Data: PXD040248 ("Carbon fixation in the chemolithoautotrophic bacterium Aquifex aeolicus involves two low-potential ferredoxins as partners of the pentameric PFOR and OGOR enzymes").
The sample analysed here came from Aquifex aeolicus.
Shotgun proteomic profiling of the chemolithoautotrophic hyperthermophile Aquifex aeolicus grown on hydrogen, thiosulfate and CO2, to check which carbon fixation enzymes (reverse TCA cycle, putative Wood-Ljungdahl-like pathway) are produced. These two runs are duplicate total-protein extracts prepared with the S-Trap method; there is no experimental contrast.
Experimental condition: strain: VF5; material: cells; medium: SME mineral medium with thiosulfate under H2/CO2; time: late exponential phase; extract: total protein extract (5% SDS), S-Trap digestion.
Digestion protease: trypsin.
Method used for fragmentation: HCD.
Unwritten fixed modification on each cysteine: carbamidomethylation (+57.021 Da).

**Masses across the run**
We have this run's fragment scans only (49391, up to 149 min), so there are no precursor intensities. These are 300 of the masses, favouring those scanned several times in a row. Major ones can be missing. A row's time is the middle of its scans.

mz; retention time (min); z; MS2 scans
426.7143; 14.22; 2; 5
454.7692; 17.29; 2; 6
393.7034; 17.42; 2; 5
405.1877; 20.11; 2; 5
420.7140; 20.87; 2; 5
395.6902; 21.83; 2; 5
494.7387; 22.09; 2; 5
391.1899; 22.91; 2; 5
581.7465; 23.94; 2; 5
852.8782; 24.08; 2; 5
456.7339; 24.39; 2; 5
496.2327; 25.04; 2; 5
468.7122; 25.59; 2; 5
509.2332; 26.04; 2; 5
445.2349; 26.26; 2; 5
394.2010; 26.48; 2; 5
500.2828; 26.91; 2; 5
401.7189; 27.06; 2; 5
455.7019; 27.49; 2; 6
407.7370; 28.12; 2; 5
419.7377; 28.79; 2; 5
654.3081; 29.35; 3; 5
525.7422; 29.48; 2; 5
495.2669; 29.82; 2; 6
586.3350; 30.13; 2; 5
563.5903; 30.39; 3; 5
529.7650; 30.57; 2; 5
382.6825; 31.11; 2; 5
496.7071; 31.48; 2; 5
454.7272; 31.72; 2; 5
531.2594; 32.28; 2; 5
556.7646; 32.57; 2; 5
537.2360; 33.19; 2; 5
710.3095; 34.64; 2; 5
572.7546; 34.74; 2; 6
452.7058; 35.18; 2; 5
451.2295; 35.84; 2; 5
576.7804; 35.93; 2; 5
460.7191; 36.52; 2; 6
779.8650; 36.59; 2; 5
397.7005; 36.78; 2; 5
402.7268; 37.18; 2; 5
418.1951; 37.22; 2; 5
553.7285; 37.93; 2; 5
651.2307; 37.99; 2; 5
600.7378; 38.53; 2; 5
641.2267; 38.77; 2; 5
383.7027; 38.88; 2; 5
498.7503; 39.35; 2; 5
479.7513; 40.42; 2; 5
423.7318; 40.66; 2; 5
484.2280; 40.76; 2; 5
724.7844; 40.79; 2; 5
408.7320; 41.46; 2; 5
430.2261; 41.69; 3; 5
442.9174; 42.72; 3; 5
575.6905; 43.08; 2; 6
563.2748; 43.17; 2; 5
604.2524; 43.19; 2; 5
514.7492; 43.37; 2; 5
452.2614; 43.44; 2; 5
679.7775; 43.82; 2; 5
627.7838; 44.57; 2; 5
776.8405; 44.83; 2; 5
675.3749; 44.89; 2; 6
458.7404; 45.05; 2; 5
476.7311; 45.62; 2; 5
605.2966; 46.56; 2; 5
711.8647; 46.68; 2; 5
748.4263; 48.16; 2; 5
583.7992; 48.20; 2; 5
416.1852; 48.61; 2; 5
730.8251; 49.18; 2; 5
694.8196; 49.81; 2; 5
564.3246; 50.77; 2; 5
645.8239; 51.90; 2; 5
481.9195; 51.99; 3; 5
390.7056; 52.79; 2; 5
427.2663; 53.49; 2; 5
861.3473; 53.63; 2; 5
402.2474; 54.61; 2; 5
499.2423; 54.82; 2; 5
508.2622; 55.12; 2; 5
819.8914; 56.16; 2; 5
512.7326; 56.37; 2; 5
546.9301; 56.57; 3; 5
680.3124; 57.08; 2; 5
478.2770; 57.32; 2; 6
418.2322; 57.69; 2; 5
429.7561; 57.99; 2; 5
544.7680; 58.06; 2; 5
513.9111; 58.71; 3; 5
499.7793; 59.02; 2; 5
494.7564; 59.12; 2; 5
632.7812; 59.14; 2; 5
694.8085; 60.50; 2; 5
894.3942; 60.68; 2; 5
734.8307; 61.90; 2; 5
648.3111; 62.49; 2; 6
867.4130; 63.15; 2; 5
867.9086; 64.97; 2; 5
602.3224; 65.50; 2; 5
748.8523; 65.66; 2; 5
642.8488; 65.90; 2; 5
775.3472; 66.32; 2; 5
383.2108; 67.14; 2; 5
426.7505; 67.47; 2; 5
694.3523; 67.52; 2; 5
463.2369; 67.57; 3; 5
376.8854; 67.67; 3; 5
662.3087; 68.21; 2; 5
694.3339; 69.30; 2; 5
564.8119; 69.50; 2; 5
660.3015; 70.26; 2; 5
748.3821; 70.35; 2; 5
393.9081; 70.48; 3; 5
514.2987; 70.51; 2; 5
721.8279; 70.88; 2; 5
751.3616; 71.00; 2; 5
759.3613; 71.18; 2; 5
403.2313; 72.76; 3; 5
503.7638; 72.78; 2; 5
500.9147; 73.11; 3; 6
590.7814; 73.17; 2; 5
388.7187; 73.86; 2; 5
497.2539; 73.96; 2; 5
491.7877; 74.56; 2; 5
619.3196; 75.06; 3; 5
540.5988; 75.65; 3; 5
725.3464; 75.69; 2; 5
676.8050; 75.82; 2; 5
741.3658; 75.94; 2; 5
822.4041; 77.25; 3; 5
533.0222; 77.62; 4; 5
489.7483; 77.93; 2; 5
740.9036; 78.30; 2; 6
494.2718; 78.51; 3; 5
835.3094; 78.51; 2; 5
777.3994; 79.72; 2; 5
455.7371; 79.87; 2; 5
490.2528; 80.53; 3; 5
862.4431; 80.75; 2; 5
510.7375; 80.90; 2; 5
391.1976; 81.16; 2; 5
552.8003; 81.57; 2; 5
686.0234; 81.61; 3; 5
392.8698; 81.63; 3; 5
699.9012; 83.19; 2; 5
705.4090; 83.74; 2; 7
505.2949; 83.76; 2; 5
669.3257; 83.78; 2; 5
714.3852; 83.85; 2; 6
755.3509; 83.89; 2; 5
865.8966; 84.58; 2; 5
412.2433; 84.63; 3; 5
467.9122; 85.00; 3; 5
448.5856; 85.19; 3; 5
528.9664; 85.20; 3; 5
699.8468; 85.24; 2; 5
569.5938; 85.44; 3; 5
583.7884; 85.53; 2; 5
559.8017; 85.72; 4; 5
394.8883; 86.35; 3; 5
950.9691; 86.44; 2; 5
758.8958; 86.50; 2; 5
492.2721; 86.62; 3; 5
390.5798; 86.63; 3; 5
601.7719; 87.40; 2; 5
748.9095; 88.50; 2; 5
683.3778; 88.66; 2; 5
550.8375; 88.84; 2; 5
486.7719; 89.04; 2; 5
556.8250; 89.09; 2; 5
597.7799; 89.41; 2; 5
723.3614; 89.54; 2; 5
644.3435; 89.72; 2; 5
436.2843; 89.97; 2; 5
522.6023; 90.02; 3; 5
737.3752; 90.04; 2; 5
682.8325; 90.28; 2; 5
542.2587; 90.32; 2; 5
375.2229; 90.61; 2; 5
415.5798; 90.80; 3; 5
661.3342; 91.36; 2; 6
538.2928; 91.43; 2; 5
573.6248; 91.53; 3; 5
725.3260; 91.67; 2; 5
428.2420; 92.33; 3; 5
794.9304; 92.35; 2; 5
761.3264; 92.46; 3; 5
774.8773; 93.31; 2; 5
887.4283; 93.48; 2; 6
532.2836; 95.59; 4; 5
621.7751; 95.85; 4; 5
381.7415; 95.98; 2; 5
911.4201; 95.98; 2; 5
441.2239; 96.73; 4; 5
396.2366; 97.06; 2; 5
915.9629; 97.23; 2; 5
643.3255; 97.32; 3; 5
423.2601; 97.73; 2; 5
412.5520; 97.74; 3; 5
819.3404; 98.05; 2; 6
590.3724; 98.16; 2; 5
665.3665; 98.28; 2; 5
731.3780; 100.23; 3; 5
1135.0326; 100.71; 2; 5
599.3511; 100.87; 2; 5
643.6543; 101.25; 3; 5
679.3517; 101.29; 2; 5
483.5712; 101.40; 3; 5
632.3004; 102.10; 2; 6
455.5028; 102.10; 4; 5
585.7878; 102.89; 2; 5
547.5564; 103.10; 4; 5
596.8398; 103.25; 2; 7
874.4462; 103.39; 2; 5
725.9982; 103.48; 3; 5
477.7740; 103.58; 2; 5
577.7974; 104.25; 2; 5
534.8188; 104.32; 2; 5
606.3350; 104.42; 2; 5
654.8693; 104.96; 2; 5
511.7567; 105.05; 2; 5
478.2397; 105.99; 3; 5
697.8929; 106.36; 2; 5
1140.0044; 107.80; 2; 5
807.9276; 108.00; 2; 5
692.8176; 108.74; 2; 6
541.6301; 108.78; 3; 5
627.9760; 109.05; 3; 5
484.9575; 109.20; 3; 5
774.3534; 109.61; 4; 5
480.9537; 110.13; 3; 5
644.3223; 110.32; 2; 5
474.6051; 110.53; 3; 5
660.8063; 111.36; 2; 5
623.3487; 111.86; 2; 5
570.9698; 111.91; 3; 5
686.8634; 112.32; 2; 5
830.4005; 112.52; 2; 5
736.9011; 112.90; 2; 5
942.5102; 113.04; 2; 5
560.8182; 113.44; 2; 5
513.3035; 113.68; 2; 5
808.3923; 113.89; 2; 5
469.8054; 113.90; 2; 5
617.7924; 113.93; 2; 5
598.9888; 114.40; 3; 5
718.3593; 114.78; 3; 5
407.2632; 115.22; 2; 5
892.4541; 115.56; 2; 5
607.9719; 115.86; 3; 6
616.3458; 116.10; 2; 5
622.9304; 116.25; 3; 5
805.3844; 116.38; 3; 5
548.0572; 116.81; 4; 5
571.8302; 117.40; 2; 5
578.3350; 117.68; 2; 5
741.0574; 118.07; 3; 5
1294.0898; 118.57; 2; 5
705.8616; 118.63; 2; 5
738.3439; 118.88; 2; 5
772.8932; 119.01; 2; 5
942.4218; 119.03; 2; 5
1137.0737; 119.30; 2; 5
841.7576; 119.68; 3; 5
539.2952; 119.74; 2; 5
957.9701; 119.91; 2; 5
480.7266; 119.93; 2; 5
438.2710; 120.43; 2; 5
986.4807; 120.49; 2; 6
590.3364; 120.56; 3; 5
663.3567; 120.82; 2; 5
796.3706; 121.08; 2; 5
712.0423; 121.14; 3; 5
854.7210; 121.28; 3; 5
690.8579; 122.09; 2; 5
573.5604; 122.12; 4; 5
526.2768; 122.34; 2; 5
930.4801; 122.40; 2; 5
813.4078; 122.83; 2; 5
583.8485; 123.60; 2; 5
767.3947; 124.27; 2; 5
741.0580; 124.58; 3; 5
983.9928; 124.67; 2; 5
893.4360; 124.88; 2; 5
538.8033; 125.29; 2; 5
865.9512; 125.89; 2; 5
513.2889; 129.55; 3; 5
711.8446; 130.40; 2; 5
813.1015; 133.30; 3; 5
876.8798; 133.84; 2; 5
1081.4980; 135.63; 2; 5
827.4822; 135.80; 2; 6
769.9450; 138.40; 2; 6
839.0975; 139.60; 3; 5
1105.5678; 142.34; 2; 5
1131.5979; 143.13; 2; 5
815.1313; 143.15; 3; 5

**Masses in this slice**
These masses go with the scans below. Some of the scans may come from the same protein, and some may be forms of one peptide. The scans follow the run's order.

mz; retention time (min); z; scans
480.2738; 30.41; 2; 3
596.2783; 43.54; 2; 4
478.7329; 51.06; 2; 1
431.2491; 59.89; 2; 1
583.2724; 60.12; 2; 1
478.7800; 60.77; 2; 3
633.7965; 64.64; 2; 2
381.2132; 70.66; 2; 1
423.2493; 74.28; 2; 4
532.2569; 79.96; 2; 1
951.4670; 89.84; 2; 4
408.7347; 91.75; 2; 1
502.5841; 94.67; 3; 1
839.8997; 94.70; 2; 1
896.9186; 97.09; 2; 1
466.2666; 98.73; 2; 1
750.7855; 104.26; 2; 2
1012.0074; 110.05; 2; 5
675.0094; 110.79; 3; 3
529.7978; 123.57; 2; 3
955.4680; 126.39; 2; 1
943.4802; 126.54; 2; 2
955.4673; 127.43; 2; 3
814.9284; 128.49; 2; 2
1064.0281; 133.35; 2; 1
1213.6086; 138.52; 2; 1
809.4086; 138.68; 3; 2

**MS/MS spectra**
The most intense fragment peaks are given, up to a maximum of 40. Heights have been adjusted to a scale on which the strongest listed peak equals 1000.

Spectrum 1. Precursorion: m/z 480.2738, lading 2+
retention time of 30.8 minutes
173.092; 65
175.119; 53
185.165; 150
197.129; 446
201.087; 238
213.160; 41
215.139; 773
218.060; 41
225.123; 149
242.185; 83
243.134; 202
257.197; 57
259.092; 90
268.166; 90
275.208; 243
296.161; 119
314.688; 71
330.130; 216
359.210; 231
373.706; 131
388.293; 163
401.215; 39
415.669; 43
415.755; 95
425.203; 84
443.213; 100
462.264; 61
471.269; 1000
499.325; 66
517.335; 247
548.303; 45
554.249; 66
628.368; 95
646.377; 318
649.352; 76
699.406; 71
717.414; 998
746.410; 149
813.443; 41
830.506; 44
What it could be:
1. ELAEEIKK | 99%
Protein: Ribonucleoside-diphosphate reductase subunit alpha (nrdA, O66503)
Fragment ions:
p-H2O++ 471.269
y6 717.414
a2 215.139
y5 646.377
y4 517.335
y2 275.208
int AE 201.087
y6++ 359.210
int AEE 330.130
b2 243.134
y3 388.293
b2-H2O 225.123
b3-H2O 296.161
b4 443.213
y5-H2O 628.368
y7++ 415.755
int EE 259.092
b4-H2O 425.203
int IK 242.185
y5-H2O++ 314.688
y6-H2O 699.406
y4-H2O 499.325
b5-H2O 554.249
int AE-CO 173.092
y2-H2O 257.197
y7 830.506
b7 813.443

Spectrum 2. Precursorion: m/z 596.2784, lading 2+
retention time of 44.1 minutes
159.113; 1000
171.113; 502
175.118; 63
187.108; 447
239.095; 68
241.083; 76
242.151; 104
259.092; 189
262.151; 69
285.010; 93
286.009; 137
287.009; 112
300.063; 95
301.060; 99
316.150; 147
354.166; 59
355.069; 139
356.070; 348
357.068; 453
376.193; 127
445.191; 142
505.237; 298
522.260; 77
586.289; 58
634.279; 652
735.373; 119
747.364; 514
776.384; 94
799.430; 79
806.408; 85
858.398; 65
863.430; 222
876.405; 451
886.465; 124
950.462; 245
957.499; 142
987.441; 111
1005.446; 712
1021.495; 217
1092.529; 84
What it could be:
1. SVEEIEENSR | 99%
Protein: Ribonucleoside-diphosphate reductase subunit alpha (nrdA, O66503)
Fragment ions:
a2 159.113
y8 1005.446
y5 634.279
y6 747.364
y7 876.405
b2 187.108
y4 505.237
int EE 259.092
b3 316.150
b4 445.191
y3 376.193
y8-H2O 987.441
int EE-H2O 241.083
y2 262.151
y7-H2O 858.398
y1 175.118
Probably mixed in: VAASGANVM(+15.99)EVK, charge 2, m/z 596.30; its peaks: b2 171.113, b3 242.151, y4 522.260, y6 735.373, y7 806.408, y8 863.430, y9 950.462, y10 1021.495, y11 1092.529

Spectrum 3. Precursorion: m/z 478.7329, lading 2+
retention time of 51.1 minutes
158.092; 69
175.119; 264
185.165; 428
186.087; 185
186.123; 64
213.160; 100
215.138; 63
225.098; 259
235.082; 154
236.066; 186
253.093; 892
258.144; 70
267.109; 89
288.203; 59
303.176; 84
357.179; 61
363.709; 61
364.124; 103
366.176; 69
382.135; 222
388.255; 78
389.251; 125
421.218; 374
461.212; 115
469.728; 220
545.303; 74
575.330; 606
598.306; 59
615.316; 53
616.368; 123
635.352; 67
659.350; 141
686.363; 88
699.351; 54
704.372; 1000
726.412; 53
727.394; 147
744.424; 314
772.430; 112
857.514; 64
What it could be:
1. DHEWTIR | 99%
Protein: Ribonucleoside-diphosphate reductase subunit alpha (nrdA, O66503)
Fragment ions:
y5 704.372
b2 253.093
y4 575.330
y6++ 421.218
y1 175.119
a2 225.098
b3 382.135
p-H2O++ 469.728
b2-H2O 235.082
y3 389.251
b3-H2O 364.124
int HE 267.109
y5-H2O 686.363
y1-NH3 158.092
int TI 215.138
y2 288.203

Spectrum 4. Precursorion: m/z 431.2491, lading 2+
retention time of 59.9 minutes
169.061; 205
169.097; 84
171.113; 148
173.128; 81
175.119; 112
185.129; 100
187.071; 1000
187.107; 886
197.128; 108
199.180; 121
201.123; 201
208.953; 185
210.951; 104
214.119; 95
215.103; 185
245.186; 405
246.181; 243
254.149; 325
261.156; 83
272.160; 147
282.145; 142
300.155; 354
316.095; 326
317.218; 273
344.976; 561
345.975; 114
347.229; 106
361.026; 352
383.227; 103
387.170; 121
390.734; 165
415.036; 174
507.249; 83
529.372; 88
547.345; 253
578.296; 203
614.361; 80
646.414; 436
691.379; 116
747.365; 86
What it could be:
1. GLIAM(+15.99)VNK | 90%
Protein: Small ribosomal subunit protein uS15 (rpsO, O66594)
Fragment ions:
y5 578.296
b2 171.113
y6 691.379
y2 261.156

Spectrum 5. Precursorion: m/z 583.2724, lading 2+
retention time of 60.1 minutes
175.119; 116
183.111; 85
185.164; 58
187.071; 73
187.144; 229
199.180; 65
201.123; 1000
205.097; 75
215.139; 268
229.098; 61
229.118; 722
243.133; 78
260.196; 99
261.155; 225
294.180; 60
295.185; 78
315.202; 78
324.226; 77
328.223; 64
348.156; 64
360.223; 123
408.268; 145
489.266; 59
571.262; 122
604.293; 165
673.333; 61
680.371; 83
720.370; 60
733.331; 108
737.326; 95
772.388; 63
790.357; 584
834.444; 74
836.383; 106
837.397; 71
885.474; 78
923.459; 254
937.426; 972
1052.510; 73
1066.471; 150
What it could be:
1. VEFGEDEVNK | 99%
Protein: RNA 2',3'-cyclic phosphodiesterase (aq_768, O66967)
Fragment ions:
a2 201.123
y8 937.426
b2 229.118
y7 790.357
y2 261.155
y5 604.293
y9 1066.471
y3 360.223
y6 733.331
int FG 205.097
int GE 187.071
y4 489.266

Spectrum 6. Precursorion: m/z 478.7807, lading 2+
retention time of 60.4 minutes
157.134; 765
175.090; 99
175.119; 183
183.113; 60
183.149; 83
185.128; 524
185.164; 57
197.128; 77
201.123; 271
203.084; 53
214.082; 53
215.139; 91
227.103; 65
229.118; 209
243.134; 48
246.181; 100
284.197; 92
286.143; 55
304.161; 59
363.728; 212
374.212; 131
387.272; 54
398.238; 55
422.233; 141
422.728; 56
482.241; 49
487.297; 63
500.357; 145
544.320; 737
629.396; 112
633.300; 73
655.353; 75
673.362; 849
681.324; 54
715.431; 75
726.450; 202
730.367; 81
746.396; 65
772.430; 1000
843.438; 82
What it could be: no reliable match

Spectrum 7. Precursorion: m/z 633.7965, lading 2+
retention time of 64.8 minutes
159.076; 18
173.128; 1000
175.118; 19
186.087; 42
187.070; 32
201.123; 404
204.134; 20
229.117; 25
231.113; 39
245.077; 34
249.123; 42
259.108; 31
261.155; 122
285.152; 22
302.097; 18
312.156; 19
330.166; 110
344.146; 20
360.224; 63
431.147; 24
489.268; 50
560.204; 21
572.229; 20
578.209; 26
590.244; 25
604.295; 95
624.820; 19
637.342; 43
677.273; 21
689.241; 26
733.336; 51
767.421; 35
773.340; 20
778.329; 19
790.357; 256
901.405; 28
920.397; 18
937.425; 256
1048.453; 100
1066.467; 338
Against scan 5, the neutral mass is about 101.05 Da heavier. Shared peaks include that scan's y2, y3, y4, y5, y6, y7, y8 and y9. Moved by the same mass: that scan's b2 to 330.166 (b3 here).
What it could be:
1. TVEFGEDEVNK | 99%
Protein: RNA 2',3'-cyclic phosphodiesterase (aq_768, O66967)
Fragment ions:
a2 173.128
b2 201.123
y9 1066.467
y7 790.357
y8 937.425
y2 261.155
b3 330.166
y9-H2O 1048.453
y5 604.295
y3 360.224
y6 733.336
y4 489.268
int ED 245.077
int GE 187.070
int VE 229.117
int DEV 344.146
b7 778.329
b3-H2O 312.156
int GE-CO 159.076
y8-NH3 920.397
int GED 302.097

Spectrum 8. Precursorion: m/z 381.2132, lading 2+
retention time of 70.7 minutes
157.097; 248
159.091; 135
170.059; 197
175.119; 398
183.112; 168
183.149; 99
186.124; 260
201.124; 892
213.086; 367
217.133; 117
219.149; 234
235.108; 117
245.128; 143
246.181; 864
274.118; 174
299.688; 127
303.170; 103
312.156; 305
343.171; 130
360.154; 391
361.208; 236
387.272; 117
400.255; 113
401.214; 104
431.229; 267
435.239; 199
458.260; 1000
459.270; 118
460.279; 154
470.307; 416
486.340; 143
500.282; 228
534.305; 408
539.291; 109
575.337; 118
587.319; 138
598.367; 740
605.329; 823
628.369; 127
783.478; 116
What it could be:
1. GVFPDVK | 90%
Protein: RNA 2',3'-cyclic phosphodiesterase (aq_768, O66967)
Fragment ions:
y4 458.260
y2 246.181
y5 605.329
int FPD 360.154
int PDV 312.156
b2 157.097
y3 361.208
y5-H2O 587.319
b4 401.214
y5++ 303.170

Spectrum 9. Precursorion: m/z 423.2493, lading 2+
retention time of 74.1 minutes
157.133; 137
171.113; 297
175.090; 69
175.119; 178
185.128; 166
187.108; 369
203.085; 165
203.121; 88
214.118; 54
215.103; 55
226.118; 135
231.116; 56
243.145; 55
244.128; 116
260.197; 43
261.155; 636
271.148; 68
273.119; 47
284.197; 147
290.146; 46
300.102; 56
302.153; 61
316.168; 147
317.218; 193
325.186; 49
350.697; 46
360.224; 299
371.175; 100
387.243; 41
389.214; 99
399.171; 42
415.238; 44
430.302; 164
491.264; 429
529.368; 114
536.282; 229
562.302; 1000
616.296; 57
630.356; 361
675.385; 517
Relative to scan 4, this peptide measures about 16.00 Da lighter. The peaks in common include scan 4's b2 and y2. Moved by the same mass: that scan's y5 to 562.302, y6 to 675.385.
What it could be:
1. GLIAMVNK | 99%
Protein: Small ribosomal subunit protein uS15 (rpsO, O66594)
Fragment ions:
y5 562.302
y2 261.155
y6 675.385
y4 491.264
y3 360.224
b2 171.113
int IA 185.128
int AM 203.085
int IAM 316.168
b3 284.197
int IA-CO 157.133
y2-NH3 244.128
int MV-CO 203.121
int AM-CO 175.090
int AMV 302.153
int MV 231.116
y2-H2O 243.145
int VN 214.118
int IAMV 415.238

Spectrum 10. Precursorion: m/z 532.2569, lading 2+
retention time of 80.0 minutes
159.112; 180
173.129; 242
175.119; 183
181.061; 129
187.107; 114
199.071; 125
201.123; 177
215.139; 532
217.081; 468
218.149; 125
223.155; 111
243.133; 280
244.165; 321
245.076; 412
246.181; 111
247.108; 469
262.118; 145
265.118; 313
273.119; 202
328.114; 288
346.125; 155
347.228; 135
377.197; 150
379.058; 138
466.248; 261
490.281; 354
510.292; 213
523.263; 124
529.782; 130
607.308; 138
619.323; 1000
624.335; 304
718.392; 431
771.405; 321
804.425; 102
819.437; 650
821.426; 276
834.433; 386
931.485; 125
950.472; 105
What it could be:
1. EYFNYTVK | 99%
Protein: Uncharacterized HTH-type transcriptional regulator aq_603 (aq_603, O66861)
Fragment ions:
y6 771.405
a2 265.118
y5 624.335
y4 510.292
y6-H2O++ 377.197
y5-NH3 607.308
y3 347.228
y2 246.181

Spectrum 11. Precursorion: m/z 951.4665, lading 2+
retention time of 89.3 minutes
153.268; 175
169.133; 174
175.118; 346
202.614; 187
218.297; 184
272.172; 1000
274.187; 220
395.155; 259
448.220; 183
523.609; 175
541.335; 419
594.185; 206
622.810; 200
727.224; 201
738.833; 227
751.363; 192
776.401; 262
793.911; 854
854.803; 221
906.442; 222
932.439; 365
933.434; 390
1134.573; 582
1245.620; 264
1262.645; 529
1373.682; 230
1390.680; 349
What it could be: none found

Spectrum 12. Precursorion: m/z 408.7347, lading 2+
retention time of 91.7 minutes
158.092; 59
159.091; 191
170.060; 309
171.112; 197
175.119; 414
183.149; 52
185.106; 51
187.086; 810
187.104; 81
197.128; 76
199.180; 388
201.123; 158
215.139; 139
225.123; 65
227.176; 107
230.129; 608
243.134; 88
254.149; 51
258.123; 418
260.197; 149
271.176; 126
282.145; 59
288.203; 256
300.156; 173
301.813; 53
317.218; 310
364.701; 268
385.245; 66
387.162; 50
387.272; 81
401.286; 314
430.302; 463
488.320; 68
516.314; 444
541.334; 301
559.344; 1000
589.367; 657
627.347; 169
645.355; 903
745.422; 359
What it could be:
1. AWELGLK | 95%
Protein: Ribonucleoside-diphosphate reductase subunit alpha (nrdA, O66503)
Fragment ions:
y5 559.344
a2 230.129
y4 430.302
b2 258.123
y6 745.422
y3 317.218
y5-H2O 541.334
y6-NH3++ 364.701
int LG 171.112
W immonium 159.091
int ELG 300.156
y2 260.197
int EL-CO 215.139
int EL 243.134
int EL-H2O 225.123
int ELG-H2O 282.145
b3 387.162

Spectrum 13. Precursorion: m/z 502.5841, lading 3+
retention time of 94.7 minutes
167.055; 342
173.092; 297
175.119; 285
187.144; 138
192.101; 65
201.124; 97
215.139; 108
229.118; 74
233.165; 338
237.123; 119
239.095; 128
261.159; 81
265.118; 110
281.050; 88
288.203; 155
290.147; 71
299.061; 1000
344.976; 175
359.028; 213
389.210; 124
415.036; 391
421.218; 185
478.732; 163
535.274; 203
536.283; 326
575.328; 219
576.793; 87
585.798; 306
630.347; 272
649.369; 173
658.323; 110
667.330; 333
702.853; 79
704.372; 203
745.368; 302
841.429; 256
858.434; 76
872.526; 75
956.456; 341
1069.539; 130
Against scan 3, this peptide measures about 549.28 Da heavier. The peaks in common include that scan's y1, y2, y4, y5 and y6++.
What it could be:
1. TAYTIDHEWTIR | 99%
Protein: Ribonucleoside-diphosphate reductase subunit alpha (nrdA, O66503)
Fragment ions:
y7 956.456
y10++ 667.330
y9++ 585.798
b2 173.092
y1 175.119
y6 841.429
y4 575.328
y5 704.372
y8++ 535.274
y6++ 421.218
y7++ 478.732
y2 288.203
int TI-CO 187.144
y8 1069.539
int YT-CO 237.123
y10-H2O++ 658.323
int YT 265.118
int TI 215.139
int ID-CO 201.124
y9-H2O++ 576.793
y11++ 702.853
int ID 229.118

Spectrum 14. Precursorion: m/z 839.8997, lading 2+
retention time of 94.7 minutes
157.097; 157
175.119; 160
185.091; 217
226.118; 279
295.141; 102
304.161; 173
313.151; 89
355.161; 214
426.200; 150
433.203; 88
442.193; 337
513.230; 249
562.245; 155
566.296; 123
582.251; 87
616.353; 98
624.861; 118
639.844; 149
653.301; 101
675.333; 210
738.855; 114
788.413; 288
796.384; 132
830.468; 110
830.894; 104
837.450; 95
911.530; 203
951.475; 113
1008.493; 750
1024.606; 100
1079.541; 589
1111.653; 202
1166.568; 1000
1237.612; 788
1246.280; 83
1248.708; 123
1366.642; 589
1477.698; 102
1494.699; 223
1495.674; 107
What it could be:
1. SPQEASAGYLLEEER | 99%
Protein: Uncharacterized HTH-type transcriptional regulator aq_603 (aq_603, O66861)
Fragment ions:
y10 1166.568
y11 1237.612
y8 1008.493
y12 1366.642
y9 1079.541
b4 442.193
y6 788.413
int PQ 226.118
b5 513.230
y13 1494.699
b2 185.091
int PQE 355.161
y5 675.333
y2 304.161
y1 175.119
a2 157.097
y4 562.245
int PQEA 426.200
y14++ 796.384
y13-H2O++ 738.855
y7 951.475
p-H2O++ 830.894
b3-H2O 295.141
b3 313.151
y3 433.203
b6-H2O 582.251

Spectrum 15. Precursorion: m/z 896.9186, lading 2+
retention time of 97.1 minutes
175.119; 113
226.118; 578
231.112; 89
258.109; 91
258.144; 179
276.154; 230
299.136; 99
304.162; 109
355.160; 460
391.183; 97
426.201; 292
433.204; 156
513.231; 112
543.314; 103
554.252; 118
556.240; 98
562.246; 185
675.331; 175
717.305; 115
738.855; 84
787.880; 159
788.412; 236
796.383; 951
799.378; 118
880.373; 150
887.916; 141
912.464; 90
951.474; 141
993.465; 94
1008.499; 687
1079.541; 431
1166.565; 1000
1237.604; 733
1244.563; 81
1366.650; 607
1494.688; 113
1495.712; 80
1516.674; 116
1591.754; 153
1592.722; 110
Against scan 14, the neutral mass is about 114.04 Da heavier. Shared peaks include scan 14's y7, y8, y9, y10, y11, y12, y13 and y14++. Shifted by that mass: scan 14's b2 to 299.136 (b3 here), b4 to 556.240 (b5 here).
What it could be:
1. NSPQEASAGYLLEEER | 99%
Protein: Uncharacterized HTH-type transcriptional regulator aq_603 (aq_603, O66861)
Fragment ions:
y10 1166.565
y14++ 796.383
y11 1237.604
y8 1008.499
y12 1366.650
int PQ 226.118
int PQE 355.160
y9 1079.541
int PQEA 426.201
y6 788.412
y4 562.246
y5 675.331
y14-NH3++ 787.880
y3 433.204
y14 1591.754
y7 951.474
p-H2O++ 887.916
y13 1494.688
y1 175.119
int PQEAS 513.231
y2 304.162
b3 299.136
b5 556.240
int QE 258.109
y13-H2O++ 738.855

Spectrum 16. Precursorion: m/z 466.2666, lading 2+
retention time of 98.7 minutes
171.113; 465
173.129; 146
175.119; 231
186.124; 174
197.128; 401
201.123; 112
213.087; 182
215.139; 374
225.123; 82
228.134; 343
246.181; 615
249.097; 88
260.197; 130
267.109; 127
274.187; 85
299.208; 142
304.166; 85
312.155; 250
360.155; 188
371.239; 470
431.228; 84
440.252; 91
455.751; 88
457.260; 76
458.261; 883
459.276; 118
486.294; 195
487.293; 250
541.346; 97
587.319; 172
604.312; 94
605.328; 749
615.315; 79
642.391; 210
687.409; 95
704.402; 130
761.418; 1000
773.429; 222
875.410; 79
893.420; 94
Compared with scan 8, the neutral mass is about 170.11 Da heavier. Shared peaks include scan 8's y2, y4 and y5.
What it could be:
1. GLGVFPDVK | 99%
Protein: RNA 2',3'-cyclic phosphodiesterase (aq_768, O66967)
Fragment ions:
y7 761.418
y4 458.261
y5 605.328
y2 246.181
b2 171.113
b3 228.134
int PDV 312.155
int FPD 360.155
int PD 213.087
y5-H2O 587.319
y6 704.402
y4-H2O 440.252
int GVF 304.166
p-H2O++ 457.260
Probably mixed in: ELIEHMTGLPVR, charge 3, m/z 465.59; its peaks: y1 175.119, y2 274.187, y3 371.239, y5 541.346, y6 642.391, y7 773.429

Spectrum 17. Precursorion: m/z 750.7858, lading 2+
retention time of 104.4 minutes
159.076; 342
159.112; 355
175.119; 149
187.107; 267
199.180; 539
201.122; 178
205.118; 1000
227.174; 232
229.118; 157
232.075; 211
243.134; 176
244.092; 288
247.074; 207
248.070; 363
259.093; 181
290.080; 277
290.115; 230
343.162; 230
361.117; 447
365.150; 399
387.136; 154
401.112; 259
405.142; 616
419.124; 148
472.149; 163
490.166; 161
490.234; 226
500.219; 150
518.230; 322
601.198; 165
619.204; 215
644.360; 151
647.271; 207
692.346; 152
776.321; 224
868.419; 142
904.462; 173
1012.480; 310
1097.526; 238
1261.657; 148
What it could be:
1. SAMDIEECEACSV | 99%
Protein: Ribonucleoside-diphosphate reductase subunit alpha (nrdA, O66503)
Fragment ions:
y2 205.118
b4 405.142
int CEA 361.117
y3 365.150
b2 159.076
b5 518.230
y2-H2O 187.107
int EEC-H2O 401.112
b3 290.115
a5 490.234
b7 776.321
b6 647.271
b4-H2O 387.136
b5-H2O 500.219
int EEC 419.124

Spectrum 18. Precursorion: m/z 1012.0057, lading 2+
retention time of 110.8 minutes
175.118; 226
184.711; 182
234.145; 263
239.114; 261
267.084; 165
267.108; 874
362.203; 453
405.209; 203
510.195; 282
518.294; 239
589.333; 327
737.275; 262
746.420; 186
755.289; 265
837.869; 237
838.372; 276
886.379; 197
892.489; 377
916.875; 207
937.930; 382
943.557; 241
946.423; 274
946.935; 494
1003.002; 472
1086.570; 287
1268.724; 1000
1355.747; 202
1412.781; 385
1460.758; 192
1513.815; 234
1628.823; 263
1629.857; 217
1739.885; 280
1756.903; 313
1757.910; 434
What it could be:
1. HEQDTGSPEVQIAILTER | 99%
Protein: Small ribosomal subunit protein uS15 (rpsO, O66594)
Fragment ions:
y11 1268.724
b2 267.108
p-H2O++ 1003.002
y16 iso1 1757.910
y13 1412.781
y16 1756.903
b4 510.195
y16-NH3 1739.885
b7 755.289
y15 1628.823
b7-H2O 737.275
a2 239.114
y8 943.557
y4 518.294
y14 1513.815
y1 175.118
y3 405.209
y12 1355.747

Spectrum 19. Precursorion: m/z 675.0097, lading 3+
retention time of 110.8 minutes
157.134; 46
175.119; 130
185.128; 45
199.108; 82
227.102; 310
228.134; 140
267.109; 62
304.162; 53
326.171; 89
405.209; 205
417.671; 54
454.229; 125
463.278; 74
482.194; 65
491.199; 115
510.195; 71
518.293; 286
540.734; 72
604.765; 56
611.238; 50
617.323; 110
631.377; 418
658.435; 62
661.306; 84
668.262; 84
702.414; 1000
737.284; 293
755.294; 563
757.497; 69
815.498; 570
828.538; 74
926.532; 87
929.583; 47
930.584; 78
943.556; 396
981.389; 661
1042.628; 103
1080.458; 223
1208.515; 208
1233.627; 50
The same neutral mass as scan 18, at another charge and at about the same time. The peaks in common include that scan's b2, b4, b7, y1, y3, y4 and y8.
What it could be:
1. HEQDTGSPEVQIAILTER | 99%
Protein: Small ribosomal subunit protein uS15 (rpsO, O66594)
Fragment ions:
y6 702.414
b9 981.389
y7 815.498
b7 755.294
y5 631.377
y8 943.556
int PE 227.102
b7-H2O 737.284
y4 518.293
b10 1080.458
b11 1208.515
y3 405.209
int VQ 228.134
y1 175.119
int PEVQ 454.229
b9++ 491.199
y9 1042.628
int PEV 326.171
y8-NH3 926.532
b6 668.262
b12++ 661.306
int PE-CO 199.108
y8-H2O++ 463.278
b10++ 540.734
b4 510.195
b9-H2O++ 482.194
b2 267.109
b11++ 604.765
b8-H2O++ 417.671
y2 304.162
b5 611.238
int IA-CO 157.134
int IA 185.128

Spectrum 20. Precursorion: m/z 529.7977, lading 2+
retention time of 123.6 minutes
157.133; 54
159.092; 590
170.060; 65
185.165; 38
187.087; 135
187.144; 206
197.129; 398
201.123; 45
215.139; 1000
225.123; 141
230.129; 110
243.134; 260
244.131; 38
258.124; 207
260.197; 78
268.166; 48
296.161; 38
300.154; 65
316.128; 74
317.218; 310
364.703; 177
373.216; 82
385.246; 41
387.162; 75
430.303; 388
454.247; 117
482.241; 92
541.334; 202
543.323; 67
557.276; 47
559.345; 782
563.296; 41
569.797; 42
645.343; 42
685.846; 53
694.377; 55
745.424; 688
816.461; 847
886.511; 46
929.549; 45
Compared with scan 12, the neutral mass is about 242.13 Da heavier. The peaks in common include scan 12's y2, y3, y4, y5 and y6.
What it could be:
1. ELAWELGLK | 99%
Protein: Ribonucleoside-diphosphate reductase subunit alpha (nrdA, O66503)
Fragment ions:
a2 215.139
y7 816.461
y5 559.345
y6 745.424
W immonium 159.092
y4 430.303
y3 317.218
b2 243.134
int AW 258.124
y5-H2O 541.334
y6-NH3++ 364.703
b2-H2O 225.123
int AW-CO 230.129
b4-H2O 482.241
y6++ 373.216
y2 260.197
int WE 316.128
int ELG 300.154
y8 929.549
b3-H2O 296.161

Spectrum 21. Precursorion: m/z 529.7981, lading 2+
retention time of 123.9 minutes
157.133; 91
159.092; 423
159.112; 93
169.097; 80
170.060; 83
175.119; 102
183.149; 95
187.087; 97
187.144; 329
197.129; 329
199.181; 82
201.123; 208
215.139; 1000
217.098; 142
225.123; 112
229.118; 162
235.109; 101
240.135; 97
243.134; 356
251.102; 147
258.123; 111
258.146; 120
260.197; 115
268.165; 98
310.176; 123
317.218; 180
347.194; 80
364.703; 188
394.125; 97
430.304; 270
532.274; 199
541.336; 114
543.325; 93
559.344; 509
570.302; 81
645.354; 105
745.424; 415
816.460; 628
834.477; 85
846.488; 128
The same precursor as scan 20 and at about the same time. The peaks in common include that scan's b2, y2, y3, y4, y5, y6 and y7.
What it could be:
1. ELAWELGLK | 99%
Protein: Ribonucleoside-diphosphate reductase subunit alpha (nrdA, O66503)
Fragment ions:
a2 215.139
y7 816.460
y5 559.344
W immonium 159.092
y6 745.424
b2 243.134
y4 430.304
y6-NH3++ 364.703
y3 317.218
y2 260.197
y5-H2O 541.336
b2-H2O 225.123
int AW 258.123

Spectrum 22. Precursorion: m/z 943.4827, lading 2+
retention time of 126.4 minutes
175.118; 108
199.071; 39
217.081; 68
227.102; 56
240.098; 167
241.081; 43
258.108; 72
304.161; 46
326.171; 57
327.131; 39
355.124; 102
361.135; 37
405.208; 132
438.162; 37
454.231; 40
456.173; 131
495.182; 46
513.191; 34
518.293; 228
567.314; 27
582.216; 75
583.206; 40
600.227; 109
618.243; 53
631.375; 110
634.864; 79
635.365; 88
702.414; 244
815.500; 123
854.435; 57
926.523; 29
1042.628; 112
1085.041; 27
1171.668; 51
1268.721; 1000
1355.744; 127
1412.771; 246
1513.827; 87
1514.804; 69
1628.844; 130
Compared with scan 18, the neutral mass is about 137.05 Da lighter. The peaks in common include scan 18's y1, y3, y4, y11, y12, y13, y14 and y15. Shifted by that mass: that scan's b7 to 618.243 (b6 here).
What it could be:
1. EQDTGSPEVQIAILTER | 99%
Protein: Small ribosomal subunit protein uS15 (rpsO, O66594)
Fragment ions:
y11 1268.721
y13 1412.771
y6 702.414
y4 518.293
b2-H2O 240.098
y3 405.208
b4-H2O 456.173
y15 1628.844
y12 1355.744
y7 815.500
y9 1042.628
y5 631.375
b6-H2O 600.227
y1 175.118
b3-H2O 355.124
y11++ iso1 635.365
y14 1513.827
y11++ 634.864
b2 258.108
int DT 217.081
int PEV 326.171
int PE 227.102
b6 618.243
y10 1171.668
y2 304.161
b2-NH3 241.081
int PEVQ 454.231
int DT-H2O 199.071
int DTGS 361.135
b5-H2O 513.191
y8-NH3 926.523
int PEVQI 567.314

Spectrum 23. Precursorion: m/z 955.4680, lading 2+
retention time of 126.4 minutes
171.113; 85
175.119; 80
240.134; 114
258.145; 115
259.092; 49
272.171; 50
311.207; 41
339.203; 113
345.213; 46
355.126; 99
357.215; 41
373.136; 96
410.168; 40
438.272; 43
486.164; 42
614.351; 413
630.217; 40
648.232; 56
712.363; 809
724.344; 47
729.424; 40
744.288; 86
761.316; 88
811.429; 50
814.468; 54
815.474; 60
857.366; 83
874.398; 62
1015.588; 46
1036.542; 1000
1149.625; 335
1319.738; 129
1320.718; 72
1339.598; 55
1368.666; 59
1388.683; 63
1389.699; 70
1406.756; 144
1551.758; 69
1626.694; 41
What it could be:
1. EENMSGILPQVPPEVDR | 99%
Protein: Ribonucleoside-diphosphate reductase subunit alpha (nrdA, O66503)
Fragment ions:
y9 1036.542
y6 712.363
y10 1149.625
y13 1406.756
y12 1319.738
int LPQ 339.203
b3-H2O 355.126
b3 373.136
b7 761.316
b7-NH3 744.288
b8-NH3 857.366
y1 175.119
b8 874.398
b6 648.232
y7 811.429
b2 259.092
int LPQV 438.272
b4-H2O 486.164
b6-H2O 630.217
Probably mixed in: AVSVYDEESLSIPLQEK, charge 2, m/z 953.99; its peaks: b2 171.113, b3 258.145, b4 357.215, y5 614.351, y7 814.468

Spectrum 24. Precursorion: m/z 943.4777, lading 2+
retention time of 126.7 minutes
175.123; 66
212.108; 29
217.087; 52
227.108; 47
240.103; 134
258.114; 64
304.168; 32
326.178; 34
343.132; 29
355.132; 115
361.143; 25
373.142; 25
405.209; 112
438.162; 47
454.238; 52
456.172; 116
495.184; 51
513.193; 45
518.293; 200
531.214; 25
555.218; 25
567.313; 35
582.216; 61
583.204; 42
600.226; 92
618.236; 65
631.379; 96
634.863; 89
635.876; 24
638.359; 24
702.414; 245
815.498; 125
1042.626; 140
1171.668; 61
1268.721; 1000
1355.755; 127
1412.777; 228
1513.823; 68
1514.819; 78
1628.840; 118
The same precursor as scan 22 and at about the same time. Shared peaks include that scan's y9, y10, y11, y11++, y12, y13, y14 and y15.
What it could be:
1. EQDTGSPEVQIAILTER | 99%
Protein: Small ribosomal subunit protein uS15 (rpsO, O66594)
Fragment ions:
y11 1268.721
y6 702.414
y13 1412.777
y4 518.293
y9 1042.626
y12 1355.755
y7 815.498
y15 1628.840
b4-H2O 456.172
y3 405.209
y5 631.379
b6-H2O 600.226
y11++ 634.863
y14 iso1 1514.819
y14 1513.823
b6 618.236
y10 1171.668
b5-H2O 513.193
int PEVQI 567.313

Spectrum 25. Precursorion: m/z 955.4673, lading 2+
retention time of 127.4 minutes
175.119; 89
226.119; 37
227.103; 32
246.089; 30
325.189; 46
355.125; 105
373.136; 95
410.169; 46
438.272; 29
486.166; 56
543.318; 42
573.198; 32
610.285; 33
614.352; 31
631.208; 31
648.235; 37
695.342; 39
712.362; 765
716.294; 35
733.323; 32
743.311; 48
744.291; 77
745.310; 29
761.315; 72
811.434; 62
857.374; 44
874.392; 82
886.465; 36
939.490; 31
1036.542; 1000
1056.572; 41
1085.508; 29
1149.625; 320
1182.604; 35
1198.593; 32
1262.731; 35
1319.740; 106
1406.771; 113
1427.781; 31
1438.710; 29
Same precursor as scan 23. Shared peaks include scan 23's b8, y1, y6, y7, y9, y10, y12 and y13.
What it could be:
1. EENMSGILPQVPPEVDR | 99%
Protein: Ribonucleoside-diphosphate reductase subunit alpha (nrdA, O66503)
Fragment ions:
y9 1036.542
y6 712.362
y10 1149.625
y13 1406.771
y12 1319.740
b3-H2O 355.125
b3 373.136
y1 175.119
b8 874.392
b7-NH3 744.291
b7 761.315
y7 811.434
b4-H2O 486.166
b7-H2O 743.311
int PQV 325.189
b8-NH3 857.374
y6-NH3 695.342
int PQ 226.119
b6 648.235
y11 1262.731
int PE 227.103
b5-H2O 573.198
a7 733.323
b11 1198.593
b6-NH3 631.208
y8 939.490
int NM 246.089
int LPQV 438.272

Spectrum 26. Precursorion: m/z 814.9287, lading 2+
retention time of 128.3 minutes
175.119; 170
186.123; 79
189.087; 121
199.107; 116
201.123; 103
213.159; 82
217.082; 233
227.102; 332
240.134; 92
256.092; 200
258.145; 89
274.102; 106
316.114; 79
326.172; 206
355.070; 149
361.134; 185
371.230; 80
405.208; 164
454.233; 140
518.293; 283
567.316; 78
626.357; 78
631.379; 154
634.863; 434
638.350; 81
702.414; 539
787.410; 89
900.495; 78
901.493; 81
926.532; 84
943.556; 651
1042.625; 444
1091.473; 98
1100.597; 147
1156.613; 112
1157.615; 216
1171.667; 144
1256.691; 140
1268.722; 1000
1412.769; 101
Relative to scan 24, this peptide measures about 257.10 Da lighter. The peaks in common include scan 24's y4, y5, y6, y9, y10, y11, y11++ and y13. Moved by the same mass: scan 24's b6 to 361.134 (b4 here).
What it could be:
1. DTGSPEVQIAILTER | 99%
Protein: Small ribosomal subunit protein uS15 (rpsO, O66594)
Fragment ions:
y11 1268.722
y8 943.556
y6 702.414
y9 1042.625
y11++ 634.863
int PE 227.102
y4 518.293
b2 217.082
int PEV 326.172
b3-H2O 256.092
b4 361.134
y1 175.119
y3 405.208
y5 631.379
y10 1171.667
a2 189.087
int PE-CO 199.107
b3 274.102
y13 1412.769
y8-NH3 926.532
int PEVQIA 638.350
int PEVQI 567.316

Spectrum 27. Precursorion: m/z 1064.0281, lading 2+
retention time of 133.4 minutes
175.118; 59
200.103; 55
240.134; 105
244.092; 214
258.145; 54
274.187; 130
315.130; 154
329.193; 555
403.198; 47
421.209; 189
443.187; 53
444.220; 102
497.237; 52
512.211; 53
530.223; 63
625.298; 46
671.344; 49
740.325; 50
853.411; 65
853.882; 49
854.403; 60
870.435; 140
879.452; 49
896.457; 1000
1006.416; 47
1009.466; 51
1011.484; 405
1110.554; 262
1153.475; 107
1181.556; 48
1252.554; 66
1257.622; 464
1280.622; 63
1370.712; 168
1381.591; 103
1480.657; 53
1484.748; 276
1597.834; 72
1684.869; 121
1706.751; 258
What it could be:
1. DQAQSLNLFVDPQNIDGPR | 99%
Protein: Ribonucleoside-diphosphate reductase subunit alpha (nrdA, O66503)
Fragment ions:
y8 896.457
y3 329.193
y11 1257.622
y9 1011.484
y13 1484.748
y10 1110.554
b2 244.092
y12 1370.712
b3 315.130
b8 870.435
y15 1684.869
y4 444.220
y14 1597.834
b8-NH3 853.411
b5 530.223
y1 175.118
int QA 200.103
b5-H2O 512.211
b4 443.187
y9-H2O++ 497.237
b7-NH3 740.325
y6 671.344
b6-H2O 625.298

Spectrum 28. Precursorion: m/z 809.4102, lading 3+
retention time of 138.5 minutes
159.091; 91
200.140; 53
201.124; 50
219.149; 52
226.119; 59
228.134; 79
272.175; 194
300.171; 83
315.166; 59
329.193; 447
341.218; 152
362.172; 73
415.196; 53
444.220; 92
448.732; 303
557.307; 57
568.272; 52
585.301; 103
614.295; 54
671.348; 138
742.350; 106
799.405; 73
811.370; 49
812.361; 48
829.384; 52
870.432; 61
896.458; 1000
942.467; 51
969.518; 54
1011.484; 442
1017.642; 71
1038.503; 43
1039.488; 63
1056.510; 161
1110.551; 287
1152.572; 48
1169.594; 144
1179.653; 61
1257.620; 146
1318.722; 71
Relative to scan 27, the neutral mass is about 299.17 Da heavier. The peaks in common include that scan's y3, y4, y6, y8, y9, y10 and y11. Moved by the same mass: that scan's b3 to 614.295 (b5 here), b4 to 742.350 (b6 here), b5 to 829.384 (b7 here), b8 to 1169.594 (b10 here).
What it could be:
1. WIDQAQSLNLFVDPQNIDGPR | 99%
Protein: Ribonucleoside-diphosphate reductase subunit alpha (nrdA, O66503)
Fragment ions:
y8 896.458
y3 329.193
y9 1011.484
y8++ 448.732
y10 1110.551
y2 272.175
b9 1056.510
int LNL 341.218
y11 1257.620
b10 1169.594
y6 671.348
b6 742.350
y4 444.220
W immonium 159.091
b2 300.171
int LN 228.134
y7 799.405
int FVD 362.172
b9-NH3 1039.488
int PQ 226.119
int SLN 315.166
y5 557.307
b5 614.295
int LN-CO 200.140
b3 415.196
b7 829.384
int PQNID 568.272
b8 942.467
int SL 201.124
b7-H2O 811.370
b10-NH3 1152.572
b7-NH3 812.361
b9-H2O 1038.503

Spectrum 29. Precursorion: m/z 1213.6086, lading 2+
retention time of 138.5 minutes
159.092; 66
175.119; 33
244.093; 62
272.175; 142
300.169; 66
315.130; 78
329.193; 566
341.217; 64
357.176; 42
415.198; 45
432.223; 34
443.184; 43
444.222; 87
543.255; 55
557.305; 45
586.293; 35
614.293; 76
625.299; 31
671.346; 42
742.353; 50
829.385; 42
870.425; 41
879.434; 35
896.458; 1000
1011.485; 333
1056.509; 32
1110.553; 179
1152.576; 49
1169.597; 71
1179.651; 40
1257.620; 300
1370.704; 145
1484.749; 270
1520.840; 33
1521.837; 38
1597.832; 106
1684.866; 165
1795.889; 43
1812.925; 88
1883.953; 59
The same neutral mass as scan 28, at another charge and at about the same time. Shared peaks include scan 28's y3, y4, y5, y6, y8, y9, y10 and y11.
What it could be:
1. WIDQAQSLNLFVDPQNIDGPR | 99%
Protein: Ribonucleoside-diphosphate reductase subunit alpha (nrdA, O66503)
Fragment ions:
y8 896.458
y3 329.193
y9 1011.485
y11 1257.620
y13 1484.749
y10 1110.553
y15 1684.866
y12 1370.704
y2 272.175
y14 1597.832
y16 1812.925
y4 444.222
int DQA 315.130
b5 614.293
b10 1169.597
b2 300.169
W immonium 159.092
int LNL 341.217
int DQ 244.093
y17 1883.953
b4 543.255
b6 742.353
b10-NH3 1152.576
y5 557.305
b3 415.198
y16-NH3 1795.889
y6 671.346
b7 829.385
int IDQ 357.176
a5 586.293
y8-NH3 879.434
y1 175.119
b9 1056.509

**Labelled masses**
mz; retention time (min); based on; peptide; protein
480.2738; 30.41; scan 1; ELAEEIKK; nrdA
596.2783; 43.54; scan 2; SVEEIEENSR; nrdA
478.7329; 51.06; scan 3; DHEWTIR; nrdA
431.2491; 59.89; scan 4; GLIAM(+15.99)VNK; rpsO
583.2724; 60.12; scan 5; VEFGEDEVNK; aq_768
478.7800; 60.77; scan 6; unassigned; -
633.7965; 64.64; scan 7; TVEFGEDEVNK; aq_768
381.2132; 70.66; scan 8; GVFPDVK; aq_768
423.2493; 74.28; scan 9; GLIAMVNK; rpsO
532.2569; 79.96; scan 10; EYFNYTVK; aq_603
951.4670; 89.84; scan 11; unassigned; -
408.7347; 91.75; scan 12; AWELGLK; nrdA
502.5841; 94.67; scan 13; TAYTIDHEWTIR; nrdA
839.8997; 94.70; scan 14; SPQEASAGYLLEEER; aq_603
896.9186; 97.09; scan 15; NSPQEASAGYLLEEER; aq_603
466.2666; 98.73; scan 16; GLGVFPDVK; aq_768
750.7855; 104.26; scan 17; SAMDIEECEACSV; nrdA
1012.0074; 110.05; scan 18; HEQDTGSPEVQIAILTER; rpsO
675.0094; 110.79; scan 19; HEQDTGSPEVQIAILTER; rpsO
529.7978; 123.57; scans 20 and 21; ELAWELGLK; nrdA
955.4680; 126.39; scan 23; EENMSGILPQVPPEVDR; nrdA
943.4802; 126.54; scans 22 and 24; EQDTGSPEVQIAILTER; rpsO
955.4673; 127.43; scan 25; EENMSGILPQVPPEVDR; nrdA
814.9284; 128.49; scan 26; DTGSPEVQIAILTER; rpsO
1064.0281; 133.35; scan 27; DQAQSLNLFVDPQNIDGPR; nrdA
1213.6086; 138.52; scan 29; WIDQAQSLNLFVDPQNIDGPR; nrdA
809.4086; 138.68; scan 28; WIDQAQSLNLFVDPQNIDGPR; nrdA

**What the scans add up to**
- Scans 1, 2, 3, 12, 13, 17, 20, 21, 23, 25, 27, 28 and 29: 10 peptides of Ribonucleoside-diphosphate reductase subunit alpha (nrdA, O66503). These scans cover residues 641-650, 660-667, 704-720, 727-738, 746-766, 772-780 and 789-801 of its 801 residues.
- Scans 4, 9, 18, 19, 22, 24 and 26: 4 peptides of Small ribosomal subunit protein uS15 (rpsO, O66594). These scans cover residues 18-35 and 55-62 of its 90 residues.
- Scans 5, 7, 8 and 16: 4 peptides of RNA 2',3'-cyclic phosphodiesterase (aq_768, O66967). These scans cover residues 79-87 and 153-163 of its 188 residues.
- Scans 10, 14 and 15: 3 peptides of Uncharacterized HTH-type transcriptional regulator aq_603 (aq_603, O66861). These scans cover residues 95-110 and 175-182 of its 272 residues.